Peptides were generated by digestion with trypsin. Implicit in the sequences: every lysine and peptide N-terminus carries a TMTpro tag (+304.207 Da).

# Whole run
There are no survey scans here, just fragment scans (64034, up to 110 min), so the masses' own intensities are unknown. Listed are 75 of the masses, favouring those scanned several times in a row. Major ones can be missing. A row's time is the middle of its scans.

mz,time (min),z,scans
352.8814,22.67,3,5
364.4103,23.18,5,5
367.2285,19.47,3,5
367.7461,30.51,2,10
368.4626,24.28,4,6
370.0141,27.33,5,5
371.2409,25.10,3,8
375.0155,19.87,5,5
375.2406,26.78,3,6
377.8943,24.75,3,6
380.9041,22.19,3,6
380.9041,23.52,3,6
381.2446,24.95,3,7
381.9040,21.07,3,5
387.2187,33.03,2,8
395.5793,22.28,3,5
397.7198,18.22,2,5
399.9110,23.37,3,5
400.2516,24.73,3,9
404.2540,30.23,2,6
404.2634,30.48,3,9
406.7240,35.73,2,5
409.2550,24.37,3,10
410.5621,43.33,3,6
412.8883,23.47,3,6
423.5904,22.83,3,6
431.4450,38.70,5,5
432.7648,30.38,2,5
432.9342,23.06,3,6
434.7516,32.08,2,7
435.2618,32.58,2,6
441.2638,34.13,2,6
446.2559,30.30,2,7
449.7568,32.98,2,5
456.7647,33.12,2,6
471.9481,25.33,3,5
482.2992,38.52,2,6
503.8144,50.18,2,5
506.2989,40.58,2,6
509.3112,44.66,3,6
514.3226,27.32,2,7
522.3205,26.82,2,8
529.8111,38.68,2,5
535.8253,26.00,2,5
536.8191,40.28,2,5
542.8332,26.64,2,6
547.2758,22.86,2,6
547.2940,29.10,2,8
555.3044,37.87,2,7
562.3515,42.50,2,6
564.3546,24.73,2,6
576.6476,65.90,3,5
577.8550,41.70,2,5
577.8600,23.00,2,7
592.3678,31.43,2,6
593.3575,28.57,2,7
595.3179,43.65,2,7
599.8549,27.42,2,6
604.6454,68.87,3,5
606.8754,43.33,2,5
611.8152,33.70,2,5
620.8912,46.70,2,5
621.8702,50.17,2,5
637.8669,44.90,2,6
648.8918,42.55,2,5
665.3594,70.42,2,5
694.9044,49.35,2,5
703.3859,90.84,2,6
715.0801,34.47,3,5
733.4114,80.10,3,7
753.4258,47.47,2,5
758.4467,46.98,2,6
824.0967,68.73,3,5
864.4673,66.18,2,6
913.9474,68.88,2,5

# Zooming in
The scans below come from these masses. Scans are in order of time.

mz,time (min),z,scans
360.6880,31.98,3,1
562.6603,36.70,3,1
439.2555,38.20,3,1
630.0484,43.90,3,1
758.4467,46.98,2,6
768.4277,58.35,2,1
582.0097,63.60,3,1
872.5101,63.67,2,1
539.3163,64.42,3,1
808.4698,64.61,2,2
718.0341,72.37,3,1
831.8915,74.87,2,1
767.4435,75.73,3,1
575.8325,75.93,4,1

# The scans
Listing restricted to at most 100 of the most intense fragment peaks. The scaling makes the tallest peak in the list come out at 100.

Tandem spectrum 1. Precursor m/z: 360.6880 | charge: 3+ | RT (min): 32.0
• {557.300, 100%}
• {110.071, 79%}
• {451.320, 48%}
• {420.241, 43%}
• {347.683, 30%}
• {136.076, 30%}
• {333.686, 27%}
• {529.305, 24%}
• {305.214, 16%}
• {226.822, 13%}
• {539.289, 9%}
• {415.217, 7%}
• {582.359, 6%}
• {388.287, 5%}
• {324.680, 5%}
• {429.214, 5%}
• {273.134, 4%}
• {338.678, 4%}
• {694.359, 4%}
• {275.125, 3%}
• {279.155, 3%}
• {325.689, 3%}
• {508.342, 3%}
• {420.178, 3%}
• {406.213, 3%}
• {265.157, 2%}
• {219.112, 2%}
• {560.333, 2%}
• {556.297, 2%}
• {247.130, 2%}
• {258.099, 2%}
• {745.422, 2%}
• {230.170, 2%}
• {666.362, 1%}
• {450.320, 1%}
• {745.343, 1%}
Likeliest peptide: unknown

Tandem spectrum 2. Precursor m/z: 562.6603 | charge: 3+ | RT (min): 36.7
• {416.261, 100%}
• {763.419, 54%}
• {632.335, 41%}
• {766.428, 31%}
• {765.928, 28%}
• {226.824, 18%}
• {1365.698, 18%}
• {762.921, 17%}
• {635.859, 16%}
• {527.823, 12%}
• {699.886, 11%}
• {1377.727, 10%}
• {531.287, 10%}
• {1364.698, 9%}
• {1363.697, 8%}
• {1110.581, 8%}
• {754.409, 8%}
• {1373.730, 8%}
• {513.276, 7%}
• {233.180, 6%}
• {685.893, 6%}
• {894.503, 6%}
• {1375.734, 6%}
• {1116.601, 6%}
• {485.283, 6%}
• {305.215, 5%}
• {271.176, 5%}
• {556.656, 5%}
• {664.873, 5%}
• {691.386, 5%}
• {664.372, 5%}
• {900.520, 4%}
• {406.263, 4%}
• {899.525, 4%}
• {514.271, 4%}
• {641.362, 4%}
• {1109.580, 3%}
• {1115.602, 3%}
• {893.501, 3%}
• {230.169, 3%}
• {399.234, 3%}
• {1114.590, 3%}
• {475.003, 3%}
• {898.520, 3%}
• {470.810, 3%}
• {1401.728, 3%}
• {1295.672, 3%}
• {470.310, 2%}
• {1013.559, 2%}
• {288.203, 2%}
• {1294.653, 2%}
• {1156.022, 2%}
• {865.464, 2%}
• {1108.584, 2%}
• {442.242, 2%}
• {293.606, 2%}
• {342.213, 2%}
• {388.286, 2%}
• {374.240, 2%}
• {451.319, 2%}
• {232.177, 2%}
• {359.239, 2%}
Likeliest peptide: TTKDTN[+0.9840]GALR
P(correct): 99%
Fragment assignments:
* 288.203 = y2
* 359.239 = y3
* 416.261 = y4
* 531.287 = y5
* 632.335 = y6
* 406.263 = b1
* 470.310 = b3^2
* 527.823 = b4^2
* 635.859 = b6^2
* 664.372 = b7^2
* 699.886 = b8^2
* 271.176 = y2-NH3
* 342.213 = y3-NH3
* 399.234 = y4-NH3
* 556.656 = precursor-H2O^3
* 305.215 = whole tag
* 470.810 = b3^2+i
* 664.873 = b7^2+i

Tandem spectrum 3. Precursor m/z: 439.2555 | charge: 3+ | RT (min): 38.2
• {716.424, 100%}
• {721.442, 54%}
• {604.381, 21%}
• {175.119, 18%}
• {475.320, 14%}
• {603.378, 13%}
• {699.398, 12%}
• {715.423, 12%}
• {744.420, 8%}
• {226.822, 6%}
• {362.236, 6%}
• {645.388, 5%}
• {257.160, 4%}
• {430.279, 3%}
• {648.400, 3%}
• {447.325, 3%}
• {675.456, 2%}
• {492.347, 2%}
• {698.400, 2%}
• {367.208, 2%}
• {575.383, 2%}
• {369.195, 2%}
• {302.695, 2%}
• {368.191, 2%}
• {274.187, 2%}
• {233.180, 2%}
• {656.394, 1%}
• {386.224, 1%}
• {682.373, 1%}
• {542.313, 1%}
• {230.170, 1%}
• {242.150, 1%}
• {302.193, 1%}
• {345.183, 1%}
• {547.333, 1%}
Likeliest peptide: unidentified

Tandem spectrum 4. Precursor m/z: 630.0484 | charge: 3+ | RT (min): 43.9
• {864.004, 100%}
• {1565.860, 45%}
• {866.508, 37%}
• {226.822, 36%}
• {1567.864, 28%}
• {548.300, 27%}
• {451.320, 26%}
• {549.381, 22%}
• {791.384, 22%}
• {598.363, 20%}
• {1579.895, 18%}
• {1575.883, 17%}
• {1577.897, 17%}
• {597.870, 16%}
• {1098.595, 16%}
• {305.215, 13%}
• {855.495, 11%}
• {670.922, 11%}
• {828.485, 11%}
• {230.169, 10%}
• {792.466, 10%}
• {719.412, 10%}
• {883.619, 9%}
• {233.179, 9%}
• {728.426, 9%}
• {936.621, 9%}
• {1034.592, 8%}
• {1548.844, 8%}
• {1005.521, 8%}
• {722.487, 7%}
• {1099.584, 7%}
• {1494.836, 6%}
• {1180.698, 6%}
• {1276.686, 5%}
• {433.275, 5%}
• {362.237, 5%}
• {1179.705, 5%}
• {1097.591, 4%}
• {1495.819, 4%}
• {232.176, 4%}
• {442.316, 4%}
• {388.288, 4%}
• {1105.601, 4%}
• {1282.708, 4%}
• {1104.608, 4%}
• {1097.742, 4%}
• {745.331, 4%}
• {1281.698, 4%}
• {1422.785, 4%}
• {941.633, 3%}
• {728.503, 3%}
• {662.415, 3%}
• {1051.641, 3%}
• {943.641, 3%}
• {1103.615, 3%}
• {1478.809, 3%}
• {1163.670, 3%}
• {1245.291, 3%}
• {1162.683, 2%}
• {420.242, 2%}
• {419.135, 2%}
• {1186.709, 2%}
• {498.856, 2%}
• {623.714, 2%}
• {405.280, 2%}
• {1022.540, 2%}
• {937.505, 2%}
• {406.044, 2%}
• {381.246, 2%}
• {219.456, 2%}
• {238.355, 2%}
Likeliest peptide: GADQDTIKK
P(correct): 99%
Fragment assignments:
* 451.320 = y1
* 883.619 = y2
* 442.316 = y2^2
* 498.856 = y3^2
* 1097.742 = y4
* 549.381 = y4^2
* 670.922 = y6^2
* 362.237 = b1
* 433.275 = b2
* 548.300 = b3
* 791.384 = b5
* 1005.521 = b7
* 719.412 = b8^2
* 662.415 = y6-NH3^2
* 405.280 = a2
* 305.215 = whole tag

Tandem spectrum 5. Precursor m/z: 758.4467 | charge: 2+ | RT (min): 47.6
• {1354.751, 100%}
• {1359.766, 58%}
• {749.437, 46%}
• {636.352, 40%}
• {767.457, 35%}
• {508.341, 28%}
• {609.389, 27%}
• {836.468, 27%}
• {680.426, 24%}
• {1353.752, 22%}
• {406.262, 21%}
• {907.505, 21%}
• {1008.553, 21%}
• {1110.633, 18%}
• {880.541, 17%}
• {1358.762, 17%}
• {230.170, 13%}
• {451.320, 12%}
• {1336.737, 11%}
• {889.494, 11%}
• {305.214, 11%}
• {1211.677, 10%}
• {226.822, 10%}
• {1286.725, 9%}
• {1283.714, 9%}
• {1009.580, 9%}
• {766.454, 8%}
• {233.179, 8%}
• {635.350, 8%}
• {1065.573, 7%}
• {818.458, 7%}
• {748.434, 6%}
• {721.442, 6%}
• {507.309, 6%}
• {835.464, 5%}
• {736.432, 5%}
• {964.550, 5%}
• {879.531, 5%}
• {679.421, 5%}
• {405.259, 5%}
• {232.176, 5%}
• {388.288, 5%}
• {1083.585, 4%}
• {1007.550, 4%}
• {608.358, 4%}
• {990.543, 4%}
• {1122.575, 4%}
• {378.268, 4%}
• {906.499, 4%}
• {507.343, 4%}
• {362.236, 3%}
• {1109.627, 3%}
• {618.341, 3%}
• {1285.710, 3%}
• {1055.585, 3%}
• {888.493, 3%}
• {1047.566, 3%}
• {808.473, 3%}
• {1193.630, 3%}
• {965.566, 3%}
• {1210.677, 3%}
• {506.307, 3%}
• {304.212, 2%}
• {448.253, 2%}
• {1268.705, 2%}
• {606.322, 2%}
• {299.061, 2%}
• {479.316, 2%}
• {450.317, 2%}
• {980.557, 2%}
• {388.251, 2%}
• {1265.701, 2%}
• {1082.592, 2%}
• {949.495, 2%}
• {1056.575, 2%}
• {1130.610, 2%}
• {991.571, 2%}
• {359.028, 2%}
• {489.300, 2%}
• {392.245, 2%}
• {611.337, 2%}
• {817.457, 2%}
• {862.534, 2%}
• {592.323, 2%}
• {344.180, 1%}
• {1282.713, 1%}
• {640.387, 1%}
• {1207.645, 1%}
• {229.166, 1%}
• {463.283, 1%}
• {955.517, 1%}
Likeliest peptide: TTELSATGK
P(correct): 99%
Fragment assignments:
* 451.320 = y1
* 508.341 = y2
* 609.389 = y3
* 680.426 = y4
* 767.457 = y5
* 880.541 = y6
* 1009.580 = y7
* 1110.633 = y8
* 406.262 = b1
* 507.309 = b2
* 636.352 = b3
* 749.437 = b4
* 836.468 = b5
* 907.505 = b6
* 1008.553 = b7
* 1065.573 = b8
* 862.534 = y6-H2O
* 991.571 = y7-H2O
* 489.300 = b2-H2O
* 618.341 = b3-H2O
* 818.458 = b5-H2O
* 889.494 = b6-H2O
* 990.543 = b7-H2O
* 1047.566 = b8-H2O
* 378.268 = a1
* 479.316 = a2
* 608.358 = a3
* 721.442 = a4
* 808.473 = a5
* 980.557 = a7
* 344.180 = int TEL
* 305.214 = whole tag

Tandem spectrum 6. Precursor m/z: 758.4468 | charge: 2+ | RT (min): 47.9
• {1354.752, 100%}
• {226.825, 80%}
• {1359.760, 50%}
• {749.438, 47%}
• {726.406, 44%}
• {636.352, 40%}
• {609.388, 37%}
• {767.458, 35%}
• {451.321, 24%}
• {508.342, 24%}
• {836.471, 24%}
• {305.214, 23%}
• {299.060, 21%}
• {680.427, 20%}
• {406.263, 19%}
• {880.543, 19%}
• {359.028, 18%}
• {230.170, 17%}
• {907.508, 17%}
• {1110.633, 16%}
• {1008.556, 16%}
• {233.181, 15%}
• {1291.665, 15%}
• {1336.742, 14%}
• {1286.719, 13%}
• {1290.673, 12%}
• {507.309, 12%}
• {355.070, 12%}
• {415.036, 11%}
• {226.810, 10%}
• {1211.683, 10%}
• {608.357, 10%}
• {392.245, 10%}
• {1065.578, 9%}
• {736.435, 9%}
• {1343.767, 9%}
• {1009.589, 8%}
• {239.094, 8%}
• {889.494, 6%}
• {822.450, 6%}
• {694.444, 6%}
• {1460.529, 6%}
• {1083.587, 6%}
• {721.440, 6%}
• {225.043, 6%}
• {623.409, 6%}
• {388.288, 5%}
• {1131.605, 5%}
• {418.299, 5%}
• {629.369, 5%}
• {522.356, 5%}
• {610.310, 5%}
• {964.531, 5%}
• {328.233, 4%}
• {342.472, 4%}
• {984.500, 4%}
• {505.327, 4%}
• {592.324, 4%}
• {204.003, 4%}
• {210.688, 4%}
The same precursor as scan 5 and at about the same time. The peaks in common include that scan's y1, y2, y3, y4, y5, y6, y7 and y8.
Likeliest peptide: TTELSATGK
P(correct): 99%
Fragment assignments:
* 451.321 = y1
* 508.342 = y2
* 609.388 = y3
* 680.427 = y4
* 767.458 = y5
* 880.543 = y6
* 1009.589 = y7
* 1110.633 = y8
* 406.263 = b1
* 507.309 = b2
* 636.352 = b3
* 749.438 = b4
* 836.471 = b5
* 907.508 = b6
* 1008.556 = b7
* 1065.578 = b8
* 889.494 = b6-H2O
* 608.357 = a3
* 721.440 = a4
* 305.214 = whole tag

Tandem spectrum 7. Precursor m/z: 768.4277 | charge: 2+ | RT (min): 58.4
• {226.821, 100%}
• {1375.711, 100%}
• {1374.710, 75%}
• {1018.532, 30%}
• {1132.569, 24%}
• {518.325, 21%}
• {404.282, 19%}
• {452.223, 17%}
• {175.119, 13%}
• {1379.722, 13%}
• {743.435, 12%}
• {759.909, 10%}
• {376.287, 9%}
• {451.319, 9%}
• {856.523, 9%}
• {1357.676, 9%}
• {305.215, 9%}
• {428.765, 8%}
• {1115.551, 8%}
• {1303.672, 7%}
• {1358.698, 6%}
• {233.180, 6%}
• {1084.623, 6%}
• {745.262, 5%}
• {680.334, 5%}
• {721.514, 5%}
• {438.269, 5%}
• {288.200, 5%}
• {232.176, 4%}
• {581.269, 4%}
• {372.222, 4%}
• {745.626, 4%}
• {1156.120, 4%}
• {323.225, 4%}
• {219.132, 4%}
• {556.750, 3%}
Likeliest peptide: VNPQIVENYR
P(correct): 99%
Fragment assignments:
* 175.119 = y1
* 452.223 = y3
* 581.269 = y4
* 680.334 = y5
* 1018.532 = y8
* 1132.569 = y9
* 404.282 = b1
* 518.325 = b2
* 743.435 = b4
* 856.523 = b5
* 1084.623 = b7
* 1115.551 = y9-NH3
* 376.287 = a1
* 759.909 = precursor-NH3^2
* 438.269 = int PQIV
* 305.215 = whole tag

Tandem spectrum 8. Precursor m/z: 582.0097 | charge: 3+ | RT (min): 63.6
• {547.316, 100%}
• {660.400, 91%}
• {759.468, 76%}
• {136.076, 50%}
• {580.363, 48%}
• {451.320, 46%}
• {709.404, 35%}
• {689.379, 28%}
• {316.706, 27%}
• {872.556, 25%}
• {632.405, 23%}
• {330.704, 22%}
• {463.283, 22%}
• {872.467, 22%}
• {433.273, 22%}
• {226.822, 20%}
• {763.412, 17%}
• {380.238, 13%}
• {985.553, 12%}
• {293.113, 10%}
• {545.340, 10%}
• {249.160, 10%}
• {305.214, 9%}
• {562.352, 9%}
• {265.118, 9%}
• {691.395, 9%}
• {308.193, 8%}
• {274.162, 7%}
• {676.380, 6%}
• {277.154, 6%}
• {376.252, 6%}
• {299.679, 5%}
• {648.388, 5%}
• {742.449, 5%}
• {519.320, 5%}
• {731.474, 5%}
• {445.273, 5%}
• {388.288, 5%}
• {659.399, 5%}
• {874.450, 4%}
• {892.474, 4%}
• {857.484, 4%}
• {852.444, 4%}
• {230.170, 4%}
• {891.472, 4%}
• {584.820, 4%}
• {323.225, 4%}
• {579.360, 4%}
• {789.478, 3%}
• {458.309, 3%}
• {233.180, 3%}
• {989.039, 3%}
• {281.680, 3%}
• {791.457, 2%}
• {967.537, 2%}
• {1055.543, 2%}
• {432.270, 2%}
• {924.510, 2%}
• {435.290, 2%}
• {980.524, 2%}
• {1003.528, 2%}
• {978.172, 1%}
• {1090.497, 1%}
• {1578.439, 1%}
Likeliest peptide: QNIVLYEEK
P(correct): 99%
Fragment assignments:
* 451.320 = y1
* 580.363 = y2
* 709.404 = y3
* 872.467 = y4
* 985.553 = y5
* 433.273 = b1
* 547.316 = b2
* 660.400 = b3
* 759.468 = b4
* 872.556 = b5
* 562.352 = y2-H2O
* 281.680 = y2-H2O^2
* 691.395 = y3-H2O
* 967.537 = y5-H2O
* 742.449 = b4-NH3
* 519.320 = a2
* 632.405 = a3
* 731.474 = a4
* 249.160 = int LY-CO
* 265.118 = int YE-CO
* 277.154 = int LY
* 293.113 = int YE
* 136.076 = immonium Y
* 305.214 = whole tag
Further peaks fit a co-eluting peptide: ASPEYQSMSALVR [z=3] - y4 458.309, b2 463.283, y5 545.340, y6 676.380, b4 689.379, y7 763.412, b5 852.444, y8 891.472

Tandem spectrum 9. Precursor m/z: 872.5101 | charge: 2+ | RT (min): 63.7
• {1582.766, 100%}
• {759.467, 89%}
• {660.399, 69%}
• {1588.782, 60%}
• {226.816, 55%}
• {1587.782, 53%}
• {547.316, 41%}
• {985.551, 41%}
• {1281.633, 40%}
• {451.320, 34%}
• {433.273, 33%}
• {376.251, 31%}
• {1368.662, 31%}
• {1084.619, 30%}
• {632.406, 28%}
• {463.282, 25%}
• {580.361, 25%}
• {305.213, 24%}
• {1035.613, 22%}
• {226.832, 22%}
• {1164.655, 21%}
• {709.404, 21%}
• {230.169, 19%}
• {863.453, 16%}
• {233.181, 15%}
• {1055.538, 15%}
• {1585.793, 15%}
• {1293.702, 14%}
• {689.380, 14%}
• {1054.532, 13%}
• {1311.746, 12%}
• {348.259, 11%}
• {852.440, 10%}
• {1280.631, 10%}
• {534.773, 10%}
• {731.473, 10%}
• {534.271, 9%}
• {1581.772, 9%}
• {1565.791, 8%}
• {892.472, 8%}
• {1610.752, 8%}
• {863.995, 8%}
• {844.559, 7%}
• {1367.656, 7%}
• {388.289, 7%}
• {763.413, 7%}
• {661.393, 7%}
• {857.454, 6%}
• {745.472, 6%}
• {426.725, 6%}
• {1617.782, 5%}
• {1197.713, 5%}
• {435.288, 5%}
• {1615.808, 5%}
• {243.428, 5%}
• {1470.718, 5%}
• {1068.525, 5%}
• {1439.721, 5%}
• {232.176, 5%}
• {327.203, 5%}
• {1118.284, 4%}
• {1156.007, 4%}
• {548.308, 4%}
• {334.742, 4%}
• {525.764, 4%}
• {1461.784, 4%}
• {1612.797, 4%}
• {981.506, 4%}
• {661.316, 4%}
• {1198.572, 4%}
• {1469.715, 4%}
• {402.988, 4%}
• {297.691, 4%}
The same neutral mass as scan 8, in a different charge state and at about the same time. The peaks in common include that scan's b1, b2, b3, b4, y1, y2, y3 and y5.
Likeliest peptide: QNIVLYEEK
P(correct): 99%
Fragment assignments:
* 451.320 = y1
* 580.361 = y2
* 709.404 = y3
* 985.551 = y5
* 1084.619 = y6
* 1197.713 = y7
* 1311.746 = y8
* 433.273 = b1
* 547.316 = b2
* 660.399 = b3
* 759.467 = b4
* 1035.613 = b6
* 1164.655 = b7
* 1293.702 = b8
* 632.406 = a3
* 731.473 = a4
* 863.995 = precursor-NH3^2
* 327.203 = int NIV
* 305.213 = whole tag
Further peaks fit a co-eluting peptide: ASPEYQSMSALVR [z=2] - b2 463.282, b4 689.380, y7 763.413, b5 852.440, y9 1054.532, b8 1198.572, y11 1280.631, y12 1367.656, b11 1469.715

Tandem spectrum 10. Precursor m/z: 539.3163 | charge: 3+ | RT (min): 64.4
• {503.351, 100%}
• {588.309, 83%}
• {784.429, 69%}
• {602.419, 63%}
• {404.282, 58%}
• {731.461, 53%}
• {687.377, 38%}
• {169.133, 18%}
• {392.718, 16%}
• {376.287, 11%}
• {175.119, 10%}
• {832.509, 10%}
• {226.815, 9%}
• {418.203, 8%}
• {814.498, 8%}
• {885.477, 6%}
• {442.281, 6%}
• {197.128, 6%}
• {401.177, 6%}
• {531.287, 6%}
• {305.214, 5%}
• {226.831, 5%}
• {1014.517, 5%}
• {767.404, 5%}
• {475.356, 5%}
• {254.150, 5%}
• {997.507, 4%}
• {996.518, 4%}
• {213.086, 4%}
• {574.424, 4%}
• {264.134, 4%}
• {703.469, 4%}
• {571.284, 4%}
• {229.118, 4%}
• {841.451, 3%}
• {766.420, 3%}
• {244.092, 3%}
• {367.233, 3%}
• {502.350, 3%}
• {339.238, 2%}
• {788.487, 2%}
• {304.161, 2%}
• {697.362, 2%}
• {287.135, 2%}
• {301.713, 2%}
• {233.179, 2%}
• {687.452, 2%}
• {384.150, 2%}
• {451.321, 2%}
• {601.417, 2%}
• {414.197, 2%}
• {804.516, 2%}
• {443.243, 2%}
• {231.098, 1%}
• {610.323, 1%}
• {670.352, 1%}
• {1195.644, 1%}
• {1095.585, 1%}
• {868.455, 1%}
Likeliest peptide: VVVETPVGLNER
P(correct): 99%
Fragment assignments:
* 175.119 = y1
* 304.161 = y2
* 418.203 = y3
* 531.287 = y4
* 588.309 = y5
* 687.377 = y6
* 784.429 = y7
* 392.718 = y7^2
* 885.477 = y8
* 443.243 = y8^2
* 1014.517 = y9
* 404.282 = b1
* 503.351 = b2
* 602.419 = b3
* 731.461 = b4
* 832.509 = b5
* 287.135 = y2-NH3
* 401.177 = y3-NH3
* 571.284 = y5-NH3
* 670.352 = y6-NH3
* 766.420 = y7-H2O
* 767.404 = y7-NH3
* 868.455 = y8-NH3
* 996.518 = y9-H2O
* 1095.585 = y10-H2O
* 814.498 = b5-H2O
* 376.287 = a1
* 475.356 = a2
* 574.424 = a3
* 703.469 = a4
* 804.516 = a5
* 169.133 = int PV-CO
* 197.128 = int PV
* 213.086 = int ET-H2O
* 229.118 = int VE
* 231.098 = int ET
* 244.092 = int NE
* 254.150 = int PVG
* 367.233 = int PVGL
* 414.197 = int GLNE
* 305.214 = whole tag

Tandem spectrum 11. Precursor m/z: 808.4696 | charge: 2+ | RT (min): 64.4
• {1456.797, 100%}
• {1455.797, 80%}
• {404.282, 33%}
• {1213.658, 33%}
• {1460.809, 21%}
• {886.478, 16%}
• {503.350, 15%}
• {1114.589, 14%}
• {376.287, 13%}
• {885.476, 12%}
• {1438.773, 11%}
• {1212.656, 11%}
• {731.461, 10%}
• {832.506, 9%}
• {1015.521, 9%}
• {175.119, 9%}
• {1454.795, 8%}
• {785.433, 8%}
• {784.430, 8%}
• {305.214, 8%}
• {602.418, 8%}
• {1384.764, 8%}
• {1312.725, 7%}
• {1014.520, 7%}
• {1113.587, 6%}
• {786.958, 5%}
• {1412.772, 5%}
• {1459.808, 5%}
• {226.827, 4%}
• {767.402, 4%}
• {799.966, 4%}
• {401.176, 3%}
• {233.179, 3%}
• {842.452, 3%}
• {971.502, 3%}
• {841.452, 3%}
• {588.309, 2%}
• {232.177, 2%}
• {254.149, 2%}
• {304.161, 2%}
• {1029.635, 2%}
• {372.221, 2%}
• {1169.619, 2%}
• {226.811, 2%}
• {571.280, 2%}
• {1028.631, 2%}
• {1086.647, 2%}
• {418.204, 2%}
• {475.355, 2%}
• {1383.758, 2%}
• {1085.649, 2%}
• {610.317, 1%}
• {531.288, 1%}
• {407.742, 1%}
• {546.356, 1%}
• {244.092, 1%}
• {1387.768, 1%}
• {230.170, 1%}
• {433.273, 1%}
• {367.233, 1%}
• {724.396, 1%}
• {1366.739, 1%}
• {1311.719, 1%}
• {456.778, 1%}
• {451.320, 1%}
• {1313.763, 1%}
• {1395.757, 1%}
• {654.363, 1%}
The same neutral mass as scan 10, in a different charge state and at about the same time. The peaks in common include scan 10's y1, y2, y3, y4, y5, y7, y8 and y9.
Likeliest peptide: VVVETPVGLNER
P(correct): 99%
Fragment assignments:
* 175.119 = y1
* 304.161 = y2
* 418.204 = y3
* 531.288 = y4
* 588.309 = y5
* 784.430 = y7
* 885.476 = y8
* 1014.520 = y9
* 1113.587 = y10
* 1212.656 = y11
* 404.282 = b1
* 503.350 = b2
* 602.418 = b3
* 731.461 = b4
* 832.506 = b5
* 1028.631 = b7
* 1085.649 = b8
* 401.176 = y3-NH3
* 571.280 = y5-NH3
* 767.402 = y7-NH3
* 376.287 = a1
* 475.355 = a2
* 254.149 = int PVG
* 367.233 = int PVGL
* 610.317 = int PVGLNE
* 305.214 = whole tag
* 785.433 = y7+i
* 1029.635 = b7+i
* 1086.647 = b8+i

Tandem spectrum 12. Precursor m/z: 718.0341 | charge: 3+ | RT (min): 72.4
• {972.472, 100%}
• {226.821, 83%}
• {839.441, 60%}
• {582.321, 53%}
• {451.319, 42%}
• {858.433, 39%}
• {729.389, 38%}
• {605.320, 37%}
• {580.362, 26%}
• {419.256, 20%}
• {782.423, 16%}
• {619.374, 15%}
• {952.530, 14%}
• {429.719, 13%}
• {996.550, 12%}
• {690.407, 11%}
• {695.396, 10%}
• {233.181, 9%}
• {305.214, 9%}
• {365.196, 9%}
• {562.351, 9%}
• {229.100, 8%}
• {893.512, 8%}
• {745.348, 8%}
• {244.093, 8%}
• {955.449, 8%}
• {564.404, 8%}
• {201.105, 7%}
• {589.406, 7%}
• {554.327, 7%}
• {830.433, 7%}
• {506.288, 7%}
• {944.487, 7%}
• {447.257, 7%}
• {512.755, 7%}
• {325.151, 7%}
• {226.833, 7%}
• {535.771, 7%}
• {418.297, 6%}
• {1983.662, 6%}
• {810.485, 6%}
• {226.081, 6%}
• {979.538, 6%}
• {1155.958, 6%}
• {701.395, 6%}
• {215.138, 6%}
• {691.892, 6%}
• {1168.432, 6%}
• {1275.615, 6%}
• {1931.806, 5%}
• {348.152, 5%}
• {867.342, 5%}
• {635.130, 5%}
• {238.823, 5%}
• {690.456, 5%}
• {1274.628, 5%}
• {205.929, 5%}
Likeliest peptide: NYFENPMIGSDQ[+0.9840]K
P(correct): 99%
Fragment assignments:
* 451.319 = y1
* 580.362 = y2
* 695.396 = y3
* 782.423 = y4
* 839.441 = y5
* 952.530 = y6
* 419.256 = b1
* 582.321 = b2
* 729.389 = b3
* 858.433 = b4
* 972.472 = b5
* 562.351 = y2-H2O
* 955.449 = b5-NH3
* 554.327 = a2
* 701.395 = a3
* 830.433 = a4
* 201.105 = int PM-CO
* 226.081 = int EN-H2O
* 229.100 = int PM
* 244.093 = int EN
* 305.214 = whole tag

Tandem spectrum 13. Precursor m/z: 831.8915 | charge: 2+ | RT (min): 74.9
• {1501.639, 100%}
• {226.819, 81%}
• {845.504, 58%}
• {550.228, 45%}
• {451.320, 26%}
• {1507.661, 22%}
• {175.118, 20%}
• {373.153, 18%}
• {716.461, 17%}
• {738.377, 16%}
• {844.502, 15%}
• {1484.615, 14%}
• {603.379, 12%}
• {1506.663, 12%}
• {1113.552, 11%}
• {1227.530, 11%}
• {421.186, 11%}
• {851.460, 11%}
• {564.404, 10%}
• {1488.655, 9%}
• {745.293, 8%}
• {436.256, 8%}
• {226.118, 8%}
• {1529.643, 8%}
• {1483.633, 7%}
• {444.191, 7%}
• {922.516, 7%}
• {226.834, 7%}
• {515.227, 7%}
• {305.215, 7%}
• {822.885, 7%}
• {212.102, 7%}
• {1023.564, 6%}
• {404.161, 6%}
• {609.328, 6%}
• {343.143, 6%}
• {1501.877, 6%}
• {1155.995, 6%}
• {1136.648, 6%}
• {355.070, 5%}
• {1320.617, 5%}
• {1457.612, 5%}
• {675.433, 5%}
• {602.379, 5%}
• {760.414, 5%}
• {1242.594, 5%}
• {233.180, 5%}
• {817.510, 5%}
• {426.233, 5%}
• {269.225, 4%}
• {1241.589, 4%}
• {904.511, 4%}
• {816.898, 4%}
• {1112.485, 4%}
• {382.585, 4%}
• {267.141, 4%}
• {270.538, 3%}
Likeliest peptide: MTSNIFDEMDR
P(correct): 99%
Fragment assignments:
* 175.118 = y1
* 421.186 = y3
* 550.228 = y4
* 1227.530 = y10
* 436.256 = b1
* 738.377 = b4
* 851.460 = b5
* 1113.552 = b7
* 1242.594 = b8
* 1488.655 = b10
* 404.161 = y3-NH3
* 822.885 = precursor-H2O^2
* 305.215 = whole tag
Further peaks fit a co-eluting peptide: INALEPQM[+15.9949]AALTDDQLK [z=3] - y1 451.320, y2 564.404, b3 603.379, b4 716.461, b5 845.504, y5 922.516, y6 1023.564, y7 1136.648

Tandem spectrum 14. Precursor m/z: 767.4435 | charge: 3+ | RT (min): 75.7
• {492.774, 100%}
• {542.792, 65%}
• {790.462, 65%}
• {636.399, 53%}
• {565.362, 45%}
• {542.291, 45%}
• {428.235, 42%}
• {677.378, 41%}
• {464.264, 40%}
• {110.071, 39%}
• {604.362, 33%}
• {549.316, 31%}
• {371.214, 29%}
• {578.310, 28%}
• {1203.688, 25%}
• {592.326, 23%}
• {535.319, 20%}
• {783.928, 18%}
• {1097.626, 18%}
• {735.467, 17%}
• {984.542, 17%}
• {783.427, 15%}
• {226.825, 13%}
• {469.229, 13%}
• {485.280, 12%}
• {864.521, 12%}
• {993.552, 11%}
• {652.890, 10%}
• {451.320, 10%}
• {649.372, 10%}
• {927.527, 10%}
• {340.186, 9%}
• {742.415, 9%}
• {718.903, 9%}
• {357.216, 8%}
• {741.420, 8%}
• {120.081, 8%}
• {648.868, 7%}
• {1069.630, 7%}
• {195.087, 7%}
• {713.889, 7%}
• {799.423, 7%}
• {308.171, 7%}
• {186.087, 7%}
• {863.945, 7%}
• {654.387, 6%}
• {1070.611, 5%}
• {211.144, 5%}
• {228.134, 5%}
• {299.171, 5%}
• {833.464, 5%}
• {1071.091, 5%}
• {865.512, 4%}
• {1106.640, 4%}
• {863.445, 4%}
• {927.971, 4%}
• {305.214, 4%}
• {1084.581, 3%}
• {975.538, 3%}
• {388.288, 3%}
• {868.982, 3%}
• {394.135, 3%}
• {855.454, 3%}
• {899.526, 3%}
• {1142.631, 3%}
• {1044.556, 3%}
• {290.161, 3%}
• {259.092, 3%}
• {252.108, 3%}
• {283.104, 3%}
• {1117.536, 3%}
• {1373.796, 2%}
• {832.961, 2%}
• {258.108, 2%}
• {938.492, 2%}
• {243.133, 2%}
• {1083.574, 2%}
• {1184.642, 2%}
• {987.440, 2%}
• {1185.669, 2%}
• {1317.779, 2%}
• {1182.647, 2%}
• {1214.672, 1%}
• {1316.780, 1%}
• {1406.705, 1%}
Likeliest peptide: TGDVIHGLPLEEVAGGK
P(correct): 99%
Fragment assignments:
* 451.320 = y1
* 565.362 = y3
* 636.399 = y4
* 735.467 = y5
* 993.552 = y7
* 1106.640 = y8
* 1203.688 = y9
* 1316.780 = y10
* 1373.796 = y11
* 578.310 = b3
* 677.378 = b4
* 790.462 = b5
* 927.527 = b6
* 464.264 = b6^2
* 984.542 = b7
* 492.774 = b7^2
* 1097.626 = b8
* 549.316 = b8^2
* 654.387 = b10^2
* 718.903 = b11^2
* 783.427 = b12^2
* 832.961 = b13^2
* 975.538 = y7-H2O
* 1185.669 = y9-H2O
* 899.526 = a6
* 1069.630 = a8
* 186.087 = int AGG
* 195.087 = int HG
* 211.144 = int LP
* 228.134 = int VAG
* 243.133 = int LE
* 259.092 = int EE
* 308.171 = int IHG
* 340.186 = int PLE
* 469.229 = int PLEE
* 110.071 = immonium H
* 305.214 = whole tag
* 783.928 = b12^2+i
* 833.464 = b13^2+i
* 1317.779 = y10+i

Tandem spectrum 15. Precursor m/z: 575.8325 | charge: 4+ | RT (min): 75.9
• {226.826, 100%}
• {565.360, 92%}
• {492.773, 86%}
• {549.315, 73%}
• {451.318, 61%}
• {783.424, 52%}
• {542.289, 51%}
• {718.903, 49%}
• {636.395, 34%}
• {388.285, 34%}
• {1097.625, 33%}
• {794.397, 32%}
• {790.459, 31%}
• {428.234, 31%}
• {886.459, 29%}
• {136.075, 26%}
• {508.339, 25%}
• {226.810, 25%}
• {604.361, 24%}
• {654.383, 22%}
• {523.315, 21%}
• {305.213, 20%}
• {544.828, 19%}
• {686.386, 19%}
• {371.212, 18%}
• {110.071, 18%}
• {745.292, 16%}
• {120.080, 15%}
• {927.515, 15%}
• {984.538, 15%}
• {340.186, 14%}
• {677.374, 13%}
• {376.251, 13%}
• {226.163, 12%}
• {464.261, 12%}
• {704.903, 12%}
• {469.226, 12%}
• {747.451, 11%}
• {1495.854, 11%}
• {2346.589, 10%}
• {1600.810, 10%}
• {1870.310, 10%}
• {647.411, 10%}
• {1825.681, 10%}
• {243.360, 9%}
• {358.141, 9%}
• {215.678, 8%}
The same neutral mass as scan 14, at another charge and at about the same time. Recurring here: that scan's b8, b8^2, b10^2, b11^2, b12^2, y1, y3 and y4.
Likeliest peptide: TGDVIHGLPLEEVAGGK
P(correct): 99%
Fragment assignments:
* 451.318 = y1
* 226.163 = y1^2
* 508.339 = y2
* 565.360 = y3
* 636.395 = y4
* 677.374 = b4
* 790.459 = b5
* 927.515 = b6
* 464.261 = b6^2
* 984.538 = b7
* 492.773 = b7^2
* 1097.625 = b8
* 549.315 = b8^2
* 654.383 = b10^2
* 718.903 = b11^2
* 783.424 = b12^2
* 340.186 = int PLE
* 469.226 = int PLEE
* 110.071 = immonium H
* 305.213 = whole tag

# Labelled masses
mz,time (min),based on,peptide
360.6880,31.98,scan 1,not assigned
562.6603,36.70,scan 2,TTKDTN[+0.9840]GALR
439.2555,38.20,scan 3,not assigned
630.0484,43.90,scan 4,GADQDTIKK
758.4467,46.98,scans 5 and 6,TTELSATGK
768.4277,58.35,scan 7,VNPQIVENYR
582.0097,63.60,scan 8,QNIVLYEEK
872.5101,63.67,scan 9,QNIVLYEEK
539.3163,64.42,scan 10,VVVETPVGLNER
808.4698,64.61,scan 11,VVVETPVGLNER
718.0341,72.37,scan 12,NYFENPMIGSDQ[+0.9840]K
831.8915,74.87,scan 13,MTSNIFDEMDR
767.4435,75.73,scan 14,TGDVIHGLPLEEVAGGK
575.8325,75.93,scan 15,TGDVIHGLPLEEVAGGK